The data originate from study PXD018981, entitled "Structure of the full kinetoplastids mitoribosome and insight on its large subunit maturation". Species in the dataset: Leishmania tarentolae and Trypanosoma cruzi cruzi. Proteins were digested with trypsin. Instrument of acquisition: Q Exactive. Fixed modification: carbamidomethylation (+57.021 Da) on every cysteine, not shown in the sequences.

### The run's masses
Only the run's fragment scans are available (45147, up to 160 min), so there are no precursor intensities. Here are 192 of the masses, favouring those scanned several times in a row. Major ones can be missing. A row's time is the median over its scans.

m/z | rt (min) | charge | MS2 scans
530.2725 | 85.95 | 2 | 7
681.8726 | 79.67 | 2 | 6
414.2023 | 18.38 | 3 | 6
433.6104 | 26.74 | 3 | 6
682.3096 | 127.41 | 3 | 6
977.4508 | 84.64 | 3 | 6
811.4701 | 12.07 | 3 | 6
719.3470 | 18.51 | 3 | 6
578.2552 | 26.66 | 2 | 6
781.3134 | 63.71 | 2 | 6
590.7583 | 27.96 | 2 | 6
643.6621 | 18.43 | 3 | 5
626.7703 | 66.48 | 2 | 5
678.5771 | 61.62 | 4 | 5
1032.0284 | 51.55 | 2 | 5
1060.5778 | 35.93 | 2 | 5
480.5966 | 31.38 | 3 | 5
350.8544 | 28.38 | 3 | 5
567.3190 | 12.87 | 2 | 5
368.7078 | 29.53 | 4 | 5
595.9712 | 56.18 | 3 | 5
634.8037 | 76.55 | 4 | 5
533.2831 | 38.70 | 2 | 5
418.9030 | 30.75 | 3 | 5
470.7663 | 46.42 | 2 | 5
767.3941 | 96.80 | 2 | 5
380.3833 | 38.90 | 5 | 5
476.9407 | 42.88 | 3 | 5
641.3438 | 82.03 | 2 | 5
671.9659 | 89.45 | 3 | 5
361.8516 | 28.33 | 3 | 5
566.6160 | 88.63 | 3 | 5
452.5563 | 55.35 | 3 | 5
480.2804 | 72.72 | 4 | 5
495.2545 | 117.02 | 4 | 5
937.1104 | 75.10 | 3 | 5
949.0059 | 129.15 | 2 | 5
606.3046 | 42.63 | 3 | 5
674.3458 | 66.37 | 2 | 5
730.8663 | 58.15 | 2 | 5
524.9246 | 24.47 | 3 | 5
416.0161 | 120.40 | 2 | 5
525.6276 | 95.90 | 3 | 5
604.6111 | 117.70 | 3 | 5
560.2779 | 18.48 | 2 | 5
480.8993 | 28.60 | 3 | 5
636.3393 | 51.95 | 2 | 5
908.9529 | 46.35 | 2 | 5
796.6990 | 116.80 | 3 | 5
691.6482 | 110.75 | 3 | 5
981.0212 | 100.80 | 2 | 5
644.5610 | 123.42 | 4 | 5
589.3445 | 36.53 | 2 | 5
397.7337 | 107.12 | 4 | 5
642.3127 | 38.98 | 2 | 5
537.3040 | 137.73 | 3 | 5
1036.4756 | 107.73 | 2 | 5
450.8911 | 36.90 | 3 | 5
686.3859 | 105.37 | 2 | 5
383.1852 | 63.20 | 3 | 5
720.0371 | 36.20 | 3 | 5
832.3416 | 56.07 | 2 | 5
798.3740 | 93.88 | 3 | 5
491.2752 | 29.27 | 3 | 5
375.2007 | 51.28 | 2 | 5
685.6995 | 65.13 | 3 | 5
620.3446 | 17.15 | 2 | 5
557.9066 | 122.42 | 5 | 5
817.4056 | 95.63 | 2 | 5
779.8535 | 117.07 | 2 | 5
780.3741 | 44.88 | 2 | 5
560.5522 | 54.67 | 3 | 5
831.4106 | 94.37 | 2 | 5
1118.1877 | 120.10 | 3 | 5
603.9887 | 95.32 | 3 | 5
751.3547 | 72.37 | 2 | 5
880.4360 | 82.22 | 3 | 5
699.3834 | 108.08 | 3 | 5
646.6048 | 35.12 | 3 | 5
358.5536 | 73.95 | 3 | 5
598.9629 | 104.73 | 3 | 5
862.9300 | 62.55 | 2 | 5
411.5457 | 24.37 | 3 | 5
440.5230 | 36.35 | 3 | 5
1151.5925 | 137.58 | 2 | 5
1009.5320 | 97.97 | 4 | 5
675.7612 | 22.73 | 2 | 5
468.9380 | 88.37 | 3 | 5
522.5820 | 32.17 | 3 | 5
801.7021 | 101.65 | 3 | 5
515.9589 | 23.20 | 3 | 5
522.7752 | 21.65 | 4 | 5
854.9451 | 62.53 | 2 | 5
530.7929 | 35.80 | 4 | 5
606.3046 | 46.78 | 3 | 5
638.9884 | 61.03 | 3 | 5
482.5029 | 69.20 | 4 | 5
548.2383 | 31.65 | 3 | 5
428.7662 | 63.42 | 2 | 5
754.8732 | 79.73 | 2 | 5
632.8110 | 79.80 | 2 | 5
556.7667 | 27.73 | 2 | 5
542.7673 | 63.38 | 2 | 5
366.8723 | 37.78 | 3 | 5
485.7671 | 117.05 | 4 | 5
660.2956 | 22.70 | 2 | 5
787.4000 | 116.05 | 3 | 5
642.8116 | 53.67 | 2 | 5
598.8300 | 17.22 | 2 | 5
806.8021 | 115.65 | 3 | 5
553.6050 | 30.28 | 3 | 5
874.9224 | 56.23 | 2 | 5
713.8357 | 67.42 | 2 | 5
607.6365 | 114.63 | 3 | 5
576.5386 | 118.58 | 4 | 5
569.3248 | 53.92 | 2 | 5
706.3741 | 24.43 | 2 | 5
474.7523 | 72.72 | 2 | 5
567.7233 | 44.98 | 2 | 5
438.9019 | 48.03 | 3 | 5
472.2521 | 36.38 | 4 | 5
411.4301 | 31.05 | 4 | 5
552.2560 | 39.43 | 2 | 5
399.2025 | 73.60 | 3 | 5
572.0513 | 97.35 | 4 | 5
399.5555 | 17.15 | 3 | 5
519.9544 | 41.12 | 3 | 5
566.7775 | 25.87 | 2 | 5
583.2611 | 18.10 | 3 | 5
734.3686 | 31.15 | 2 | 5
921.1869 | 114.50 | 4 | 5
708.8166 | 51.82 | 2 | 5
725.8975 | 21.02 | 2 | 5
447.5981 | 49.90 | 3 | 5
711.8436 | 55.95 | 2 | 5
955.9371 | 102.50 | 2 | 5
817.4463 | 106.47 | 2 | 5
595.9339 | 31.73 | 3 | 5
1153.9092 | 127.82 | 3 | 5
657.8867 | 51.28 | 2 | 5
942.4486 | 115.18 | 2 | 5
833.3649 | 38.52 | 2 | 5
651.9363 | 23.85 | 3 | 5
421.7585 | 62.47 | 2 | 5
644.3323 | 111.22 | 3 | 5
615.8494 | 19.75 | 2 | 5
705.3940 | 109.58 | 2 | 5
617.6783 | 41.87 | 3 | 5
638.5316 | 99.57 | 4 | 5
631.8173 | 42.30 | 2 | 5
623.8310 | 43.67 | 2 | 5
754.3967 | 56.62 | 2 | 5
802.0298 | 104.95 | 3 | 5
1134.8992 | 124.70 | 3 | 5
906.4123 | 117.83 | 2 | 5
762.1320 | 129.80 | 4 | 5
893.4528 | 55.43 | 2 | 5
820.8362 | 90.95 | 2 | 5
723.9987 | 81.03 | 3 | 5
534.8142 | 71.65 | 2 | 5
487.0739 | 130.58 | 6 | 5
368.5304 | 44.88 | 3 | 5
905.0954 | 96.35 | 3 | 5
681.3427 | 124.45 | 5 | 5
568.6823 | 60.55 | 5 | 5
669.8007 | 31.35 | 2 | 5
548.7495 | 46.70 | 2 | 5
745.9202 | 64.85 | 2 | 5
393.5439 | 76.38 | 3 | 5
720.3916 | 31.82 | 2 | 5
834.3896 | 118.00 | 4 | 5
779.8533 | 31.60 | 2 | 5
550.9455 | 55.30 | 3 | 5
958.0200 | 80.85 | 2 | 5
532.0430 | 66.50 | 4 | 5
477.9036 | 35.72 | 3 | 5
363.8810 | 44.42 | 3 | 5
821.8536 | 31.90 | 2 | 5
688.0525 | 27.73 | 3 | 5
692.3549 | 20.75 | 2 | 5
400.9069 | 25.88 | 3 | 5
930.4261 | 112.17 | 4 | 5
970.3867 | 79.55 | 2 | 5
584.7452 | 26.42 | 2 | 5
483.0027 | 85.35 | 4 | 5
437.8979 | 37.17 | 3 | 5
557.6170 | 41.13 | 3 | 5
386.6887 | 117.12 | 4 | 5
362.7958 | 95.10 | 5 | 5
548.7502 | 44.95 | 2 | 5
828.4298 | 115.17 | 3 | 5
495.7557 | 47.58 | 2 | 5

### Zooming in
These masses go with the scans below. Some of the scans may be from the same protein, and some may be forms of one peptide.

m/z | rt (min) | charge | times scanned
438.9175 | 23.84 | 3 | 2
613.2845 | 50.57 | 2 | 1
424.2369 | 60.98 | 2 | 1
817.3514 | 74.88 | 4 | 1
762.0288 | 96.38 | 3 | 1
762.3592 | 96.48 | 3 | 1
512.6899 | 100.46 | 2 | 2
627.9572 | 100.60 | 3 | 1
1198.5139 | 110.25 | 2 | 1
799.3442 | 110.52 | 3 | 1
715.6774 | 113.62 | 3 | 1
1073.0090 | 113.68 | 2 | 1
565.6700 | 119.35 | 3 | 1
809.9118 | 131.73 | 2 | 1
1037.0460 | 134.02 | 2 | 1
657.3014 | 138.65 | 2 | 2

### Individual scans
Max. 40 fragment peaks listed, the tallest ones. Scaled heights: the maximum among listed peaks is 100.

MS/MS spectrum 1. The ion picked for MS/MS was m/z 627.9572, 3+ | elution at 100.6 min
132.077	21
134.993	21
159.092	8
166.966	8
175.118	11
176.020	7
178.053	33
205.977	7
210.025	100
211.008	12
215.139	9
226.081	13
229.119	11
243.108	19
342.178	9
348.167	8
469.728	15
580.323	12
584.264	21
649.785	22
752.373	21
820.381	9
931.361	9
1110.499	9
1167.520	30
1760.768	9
Best hit: NQVELMGGDWGDYKNR
Match confidence: high
Source protein: Pyruvate dehydrogenase (Lipoamide) kinase (ECC02_002827, A0A7J6YBG8, Trypanosoma cruzi)
Labelled peaks:
1167.520	y10
649.785	y11 2+
752.373	y6
584.264	y10 2+
243.108	b2
469.728	y7 2+
226.081	b2-NH3
580.323	y4
175.118	y1
229.119	internal VE
1110.499	y9
820.381	y14 2+
342.178	b3
159.092	W immonium

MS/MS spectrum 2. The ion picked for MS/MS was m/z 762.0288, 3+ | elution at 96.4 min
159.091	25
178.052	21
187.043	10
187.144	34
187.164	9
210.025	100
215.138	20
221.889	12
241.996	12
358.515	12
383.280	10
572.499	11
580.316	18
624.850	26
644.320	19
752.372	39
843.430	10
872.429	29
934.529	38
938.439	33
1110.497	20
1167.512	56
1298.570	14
Best hit: AAMKNQVELMGGDWGDYKNR with an M+1 precursor
Match confidence: fairly high
Source protein: Pyruvate dehydrogenase (Lipoamide) kinase (ECC02_002827, A0A7J6YBG8, Trypanosoma cruzi)
Labelled peaks:
1167.512	y10
752.372	y6
938.439	y7
872.429	b8
159.091	W immonium
1110.497	y9
644.320	b6
580.316	y4
1298.570	y11

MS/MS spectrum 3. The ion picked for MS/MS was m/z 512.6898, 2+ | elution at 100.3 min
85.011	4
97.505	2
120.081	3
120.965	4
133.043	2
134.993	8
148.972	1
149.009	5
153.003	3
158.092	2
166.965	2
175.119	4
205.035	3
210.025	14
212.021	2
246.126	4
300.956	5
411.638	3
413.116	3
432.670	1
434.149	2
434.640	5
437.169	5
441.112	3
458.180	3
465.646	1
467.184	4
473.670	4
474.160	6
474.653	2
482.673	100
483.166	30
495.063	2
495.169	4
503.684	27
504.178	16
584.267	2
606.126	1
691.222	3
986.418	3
Best hit: unidentified

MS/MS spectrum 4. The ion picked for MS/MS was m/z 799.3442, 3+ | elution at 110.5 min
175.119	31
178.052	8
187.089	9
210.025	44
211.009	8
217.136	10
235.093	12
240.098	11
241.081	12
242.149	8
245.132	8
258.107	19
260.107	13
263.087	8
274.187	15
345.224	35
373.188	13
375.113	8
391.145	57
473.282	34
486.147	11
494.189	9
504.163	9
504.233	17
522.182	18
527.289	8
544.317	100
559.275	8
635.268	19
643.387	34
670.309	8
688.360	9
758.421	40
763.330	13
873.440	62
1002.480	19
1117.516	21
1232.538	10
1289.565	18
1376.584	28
Best hit: MMQMLQEQSGDDEDDVAQAVR
Match confidence: high
Source protein: Pyruvate dehydrogenase (Lipoamide) kinase (ECC02_002827, A0A7J6YBG8, Trypanosoma cruzi)
Labelled peaks:
544.317	y5
873.440	y8
391.145	b3
758.421	y7
345.224	y3
473.282	y4
643.387	y6
175.119	y1
1376.584	y13
1117.516	y10
635.268	b5
1002.480	y9
258.107	internal QE
522.182	b4
1289.565	y12
504.233	internal MQML
274.187	y2
763.330	b6
260.107	internal MQ
373.188	internal QML
235.093	a2
240.098	internal QE-H2O
217.136	internal ML-CO
1232.538	y11
494.189	a4
527.289	y5-NH3
375.113	internal SGDD
242.149	internal LQ
245.132	internal ML
263.087	b2

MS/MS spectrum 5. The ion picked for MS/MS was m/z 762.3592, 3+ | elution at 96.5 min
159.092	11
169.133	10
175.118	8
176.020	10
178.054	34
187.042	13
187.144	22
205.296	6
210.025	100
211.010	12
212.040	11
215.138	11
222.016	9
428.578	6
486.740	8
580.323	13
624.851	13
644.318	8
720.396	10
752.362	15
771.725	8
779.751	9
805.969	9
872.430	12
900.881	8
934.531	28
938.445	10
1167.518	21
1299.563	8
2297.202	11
Best hit: AAMKNQVELMGGDWGDYKNR with an M+2 precursor
Match confidence: fairly high
Source protein: Pyruvate dehydrogenase (Lipoamide) kinase (ECC02_002827, A0A7J6YBG8, Trypanosoma cruzi)
Labelled peaks:
1167.518	y10
752.362	y6
580.323	y4
872.430	b8
159.092	W immonium
938.445	y7
644.318	b6
175.118	y1

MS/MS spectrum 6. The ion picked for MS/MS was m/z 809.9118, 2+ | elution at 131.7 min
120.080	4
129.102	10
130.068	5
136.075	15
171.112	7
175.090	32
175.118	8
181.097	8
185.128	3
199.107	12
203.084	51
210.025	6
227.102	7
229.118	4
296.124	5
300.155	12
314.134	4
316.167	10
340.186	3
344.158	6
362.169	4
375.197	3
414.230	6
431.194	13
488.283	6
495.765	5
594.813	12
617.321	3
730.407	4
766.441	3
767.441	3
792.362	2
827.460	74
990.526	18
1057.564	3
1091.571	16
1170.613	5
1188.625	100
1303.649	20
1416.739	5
Best hit: MALDPTYPLELAER
Match confidence: high
Source protein: Pyruvate dehydrogenase (Lipoamide) kinase (ECC02_002827, A0A7J6YBG8, Trypanosoma cruzi)
Labelled peaks:
1188.625	y10
827.460	y7
203.084	b2
175.090	a2
1303.649	y11
990.526	y8
1091.571	y9
136.075	Y immonium
431.194	b4
594.813	y10 2+
300.155	internal ALD
199.107	internal PT
316.167	b3
181.097	internal PT-H2O
175.118	y1
171.112	internal PT-CO
488.283	y4
344.158	internal PTY-H2O
414.230	y7 2+
1170.613	y10-H2O
1416.739	y12
296.124	internal DPT-H2O
495.765	y8 2+
362.169	internal PTY
314.134	internal DPT
229.118	internal LD
730.407	y6
185.128	internal AL
340.186	internal PLE
617.321	y5
375.197	y3
792.362	b7

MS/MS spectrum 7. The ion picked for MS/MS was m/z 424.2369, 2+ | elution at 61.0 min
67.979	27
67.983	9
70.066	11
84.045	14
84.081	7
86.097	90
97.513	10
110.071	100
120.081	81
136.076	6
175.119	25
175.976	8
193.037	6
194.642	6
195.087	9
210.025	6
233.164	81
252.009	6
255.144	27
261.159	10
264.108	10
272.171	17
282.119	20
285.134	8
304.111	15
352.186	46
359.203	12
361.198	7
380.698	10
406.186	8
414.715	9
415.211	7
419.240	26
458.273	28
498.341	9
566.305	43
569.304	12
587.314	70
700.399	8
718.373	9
Best hit: FIEVSPR
Match confidence: high
Source protein: Pyruvate dehydrogenase (Lipoamide) kinase (ECC02_002827, A0A7J6YBG8, Trypanosoma cruzi)
Labelled peaks:
86.097	L/I immonium
120.081	F immonium
233.164	a2
587.314	y5
458.273	y4
255.144	y2-NH3
175.119	y1
272.171	y2
84.045	E-H2O immonium
359.203	y3
569.304	y5-H2O
70.066	P immonium
261.159	b2
700.399	y6

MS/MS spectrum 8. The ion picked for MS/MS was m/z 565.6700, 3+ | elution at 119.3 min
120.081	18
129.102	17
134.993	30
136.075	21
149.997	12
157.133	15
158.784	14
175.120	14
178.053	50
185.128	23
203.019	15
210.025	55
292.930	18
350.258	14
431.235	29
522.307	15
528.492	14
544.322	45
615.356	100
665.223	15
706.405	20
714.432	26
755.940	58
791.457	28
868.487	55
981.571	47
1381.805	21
Best hit: LAVERVAELVALQQR
Match confidence: high
Source protein: Mitochondrial RNA binding protein (ECC02_003965, A0A7J6Y878, Trypanosoma cruzi)
Labelled peaks:
615.356	y5
755.940	y13 2+
868.487	b8
981.571	b9
544.322	y4
431.235	y3
791.457	y14 2+
714.432	y6
185.128	b2
706.405	y12 2+
157.133	a2
175.120	y1

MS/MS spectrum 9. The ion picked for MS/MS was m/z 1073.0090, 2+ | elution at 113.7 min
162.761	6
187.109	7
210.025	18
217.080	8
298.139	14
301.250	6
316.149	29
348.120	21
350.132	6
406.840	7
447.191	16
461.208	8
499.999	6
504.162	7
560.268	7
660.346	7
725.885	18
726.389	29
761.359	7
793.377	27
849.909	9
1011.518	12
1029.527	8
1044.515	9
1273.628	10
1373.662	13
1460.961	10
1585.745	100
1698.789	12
Best hit: VSEMLPDTNFYEESSKLR
Match confidence: fairly high
Source protein: Pyruvate dehydrogenase (Lipoamide) kinase (ECC02_002827, A0A7J6YBG8, Trypanosoma cruzi)
Labelled peaks:
1585.745	y13
316.149	b3
793.377	y13 2+
348.120	internal SEM
447.191	b4
298.139	b3-H2O
1373.662	y11
1011.518	y8
849.909	y14 2+
217.080	internal SE
461.208	internal SEML
187.109	b2
560.268	b5

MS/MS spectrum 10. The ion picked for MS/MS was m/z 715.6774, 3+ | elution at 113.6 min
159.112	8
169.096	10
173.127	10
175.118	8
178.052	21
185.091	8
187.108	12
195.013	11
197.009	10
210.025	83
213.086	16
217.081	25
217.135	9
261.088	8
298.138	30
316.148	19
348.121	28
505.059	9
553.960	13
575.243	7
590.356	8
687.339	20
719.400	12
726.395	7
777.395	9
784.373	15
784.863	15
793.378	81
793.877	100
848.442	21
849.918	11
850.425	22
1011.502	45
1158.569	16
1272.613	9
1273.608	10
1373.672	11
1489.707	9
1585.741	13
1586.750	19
Same neutral mass as scan 9, at another charge and at about the same time. Recurring here: that scan's b2, b3, y8, y11, y13, y13 2+ and y14 2+.
Best hit: VSEMLPDTNFYEESSKLR
Match confidence: high
Source protein: Pyruvate dehydrogenase (Lipoamide) kinase (ECC02_002827, A0A7J6YBG8, Trypanosoma cruzi)
Labelled peaks:
793.877	y13 2+ M+1
793.378	y13 2+
1011.502	y8
298.138	b3-H2O
348.121	internal SEM
217.081	internal SE
850.425	y14 2+ M+1
848.442	y7
687.339	y11 2+
316.148	b3
1586.750	y13 M+1
213.086	internal PD
1158.569	y9
784.863	y13-NH3 2+
784.373	y13-H2O 2+
1585.741	y13
187.108	b2
719.400	y6
849.918	y14 2+
1373.672	y11
169.096	b2-H2O
1273.608	y10 M+1
1272.613	y10
261.088	internal EM
175.118	y1
185.091	internal PD-CO
159.112	a2
590.356	y5
575.243	internal PDTNF

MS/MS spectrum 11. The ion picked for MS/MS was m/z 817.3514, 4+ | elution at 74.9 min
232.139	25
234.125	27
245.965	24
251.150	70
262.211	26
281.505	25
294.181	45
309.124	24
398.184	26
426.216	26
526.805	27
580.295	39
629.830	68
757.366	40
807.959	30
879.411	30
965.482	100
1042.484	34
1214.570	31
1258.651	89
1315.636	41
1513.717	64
Best hit: no peptide assigned

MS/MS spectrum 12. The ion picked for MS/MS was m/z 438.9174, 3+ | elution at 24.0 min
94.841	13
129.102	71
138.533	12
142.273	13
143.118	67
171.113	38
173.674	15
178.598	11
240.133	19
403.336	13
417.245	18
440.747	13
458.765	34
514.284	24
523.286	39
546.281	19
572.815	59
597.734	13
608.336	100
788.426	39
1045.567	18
Best hit: VAVEKNKEIER
Match confidence: high
Source protein: Pyruvate dehydrogenase (Lipoamide) kinase (ECC02_002827, A0A7J6YBG8, Trypanosoma cruzi)
Labelled peaks:
608.336	y10 2+
143.118	a2
572.815	y9 2+
788.426	y6
523.286	y8 2+
171.113	b2
458.765	y7 2+
514.284	y8-H2O 2+
546.281	y4
1045.567	y8
417.245	y3
440.747	b8-H2O 2+

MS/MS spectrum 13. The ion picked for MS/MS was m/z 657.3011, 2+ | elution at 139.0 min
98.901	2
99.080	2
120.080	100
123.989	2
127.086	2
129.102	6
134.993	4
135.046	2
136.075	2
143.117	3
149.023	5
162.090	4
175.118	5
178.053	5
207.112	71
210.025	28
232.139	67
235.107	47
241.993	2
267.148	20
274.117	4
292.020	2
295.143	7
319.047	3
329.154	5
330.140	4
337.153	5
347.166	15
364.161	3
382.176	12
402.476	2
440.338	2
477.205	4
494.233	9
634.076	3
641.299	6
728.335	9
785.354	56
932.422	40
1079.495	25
Best hit: unassigned

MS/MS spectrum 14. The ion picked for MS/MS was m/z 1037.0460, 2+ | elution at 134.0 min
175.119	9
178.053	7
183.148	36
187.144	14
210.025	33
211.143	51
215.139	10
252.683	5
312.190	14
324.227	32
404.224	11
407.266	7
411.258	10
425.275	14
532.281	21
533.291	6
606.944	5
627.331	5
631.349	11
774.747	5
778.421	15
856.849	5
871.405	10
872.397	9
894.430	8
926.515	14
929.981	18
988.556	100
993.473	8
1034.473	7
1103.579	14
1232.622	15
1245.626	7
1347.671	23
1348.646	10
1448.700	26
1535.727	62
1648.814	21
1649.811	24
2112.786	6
Best hit: TLPLLSTDEDPLFVQTQR
Match confidence: high
Source protein: Mitochondrial RNA binding protein (ECC02_003965, A0A7J6Y878, Trypanosoma cruzi)
Labelled peaks:
988.556	y8
1535.727	y13
211.143	internal LP
183.148	internal LP-CO
324.227	internal LPL
1448.700	y12
1649.811	y14 M+1
532.281	y4
1648.814	y14
929.981	y16 2+
1232.622	y10
778.421	y6
312.190	b3
187.144	a2
1103.579	y9
425.275	b4
404.224	y3
631.349	y5
411.258	internal PLLS
215.139	b2
175.119	y1
407.266	b4-H2O
627.331	internal PLLSTD

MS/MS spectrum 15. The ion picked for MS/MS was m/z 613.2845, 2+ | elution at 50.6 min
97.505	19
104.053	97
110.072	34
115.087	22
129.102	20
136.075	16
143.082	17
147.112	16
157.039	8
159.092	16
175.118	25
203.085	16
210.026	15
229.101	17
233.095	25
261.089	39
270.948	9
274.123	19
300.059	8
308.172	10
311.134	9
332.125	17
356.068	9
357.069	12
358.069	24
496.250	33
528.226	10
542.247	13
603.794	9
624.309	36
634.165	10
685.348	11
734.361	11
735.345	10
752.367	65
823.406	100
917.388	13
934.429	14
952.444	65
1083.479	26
Best hit: AAMEAQQSSFR
Match confidence: high
Source protein: Putative mitochondrial RNA binding complex 1 subunit (C3747_94g197, A0A2V2WJQ3, Trypanosoma cruzi)
Labelled peaks:
823.406	y7
104.053	M immonium
752.367	y6
952.444	y8
261.089	internal ME
624.309	y5
496.250	y4
1083.479	y9
175.118	y1
233.095	internal ME-CO
115.087	a2
274.123	b3
332.125	internal AME
143.082	b2
203.085	internal AM
934.429	y8-H2O
542.247	y9 2+
734.361	y6-H2O
735.345	y6-NH3

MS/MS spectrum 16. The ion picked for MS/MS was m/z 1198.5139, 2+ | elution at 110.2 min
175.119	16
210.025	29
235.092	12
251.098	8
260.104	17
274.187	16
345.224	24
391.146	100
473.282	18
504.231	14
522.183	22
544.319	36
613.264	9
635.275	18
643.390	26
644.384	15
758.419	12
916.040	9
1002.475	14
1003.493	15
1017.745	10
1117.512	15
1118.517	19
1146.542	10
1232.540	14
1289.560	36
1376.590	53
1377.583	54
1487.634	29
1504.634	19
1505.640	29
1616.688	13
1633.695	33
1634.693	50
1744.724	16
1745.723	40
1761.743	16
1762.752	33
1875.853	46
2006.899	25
The same neutral mass as scan 4, in a different charge state and at about the same time. Shared peaks include scan 4's y5, y6, y7, y9, y10, y11, y12 and y13.
Best hit: MMQMLQEQSGDDEDDVAQAVR
Match confidence: high
Source protein: Pyruvate dehydrogenase (Lipoamide) kinase (ECC02_002827, A0A7J6YBG8, Trypanosoma cruzi)
Labelled peaks:
391.146	b3
1377.583	y13 M+1
1376.590	y13
1634.693	y15 M+1
1289.560	y12
544.319	y5
1633.695	y15
1762.752	y16 M+1
1487.634	y14-NH3
1505.640	y14 M+1
643.390	y6
345.224	y3
522.183	b4
1504.634	y14
1118.517	y10 M+1
635.275	b5
473.282	y4
260.104	internal MQ
274.187	y2
1744.724	y16-NH3
175.119	y1
1761.743	y16
1117.512	y10
1232.540	y11
504.231	internal MQML
1002.475	y9
758.419	y7
235.092	a2

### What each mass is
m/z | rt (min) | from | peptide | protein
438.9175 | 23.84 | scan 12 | VAVEKNKEIER | Pyruvate dehydrogenase (Lipoamide) kinase (A0A7J6YBG8)
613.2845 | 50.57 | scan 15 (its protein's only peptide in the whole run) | AAMEAQQSSFR | Putative mitochondrial RNA binding complex 1 subunit (A0A2V2WJQ3) (rests on one peptide)
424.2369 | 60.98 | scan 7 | FIEVSPR | Pyruvate dehydrogenase (Lipoamide) kinase (A0A7J6YBG8)
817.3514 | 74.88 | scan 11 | unassigned | -
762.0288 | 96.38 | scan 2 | AAMKNQVELMGGDWGDYKNR with an M+1 precursor | Pyruvate dehydrogenase (Lipoamide) kinase (A0A7J6YBG8)
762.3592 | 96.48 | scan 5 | AAMKNQVELMGGDWGDYKNR with an M+2 precursor | Pyruvate dehydrogenase (Lipoamide) kinase (A0A7J6YBG8)
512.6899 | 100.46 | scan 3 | unassigned | -
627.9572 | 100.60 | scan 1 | NQVELMGGDWGDYKNR | Pyruvate dehydrogenase (Lipoamide) kinase (A0A7J6YBG8)
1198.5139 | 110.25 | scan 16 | MMQMLQEQSGDDEDDVAQAVR | Pyruvate dehydrogenase (Lipoamide) kinase (A0A7J6YBG8)
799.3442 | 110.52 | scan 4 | MMQMLQEQSGDDEDDVAQAVR | Pyruvate dehydrogenase (Lipoamide) kinase (A0A7J6YBG8)
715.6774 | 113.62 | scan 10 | VSEMLPDTNFYEESSKLR | Pyruvate dehydrogenase (Lipoamide) kinase (A0A7J6YBG8)
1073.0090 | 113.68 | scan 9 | VSEMLPDTNFYEESSKLR | Pyruvate dehydrogenase (Lipoamide) kinase (A0A7J6YBG8)
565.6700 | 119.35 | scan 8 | LAVERVAELVALQQR | Mitochondrial RNA binding protein (A0A7J6Y878)
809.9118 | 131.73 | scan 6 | MALDPTYPLELAER | Pyruvate dehydrogenase (Lipoamide) kinase (A0A7J6YBG8)
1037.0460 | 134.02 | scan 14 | TLPLLSTDEDPLFVQTQR | Mitochondrial RNA binding protein (A0A7J6Y878)
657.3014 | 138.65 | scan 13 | unassigned | -

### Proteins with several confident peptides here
- Scans 1, 2, 4, 5, 6, 7, 9, 10, 12 and 16: 7 peptides of Pyruvate dehydrogenase (Lipoamide) kinase (ECC02_002827, A0A7J6YBG8, Trypanosoma cruzi). These scans cover residues 278-295, 458-512, 515-525 and 535-541 of its 553 residues.
- Scans 8 and 14: 2 peptides of Mitochondrial RNA binding protein (ECC02_003965, A0A7J6Y878, Trypanosoma cruzi). These scans cover residues 43-57 and 76-93 of its 488 residues.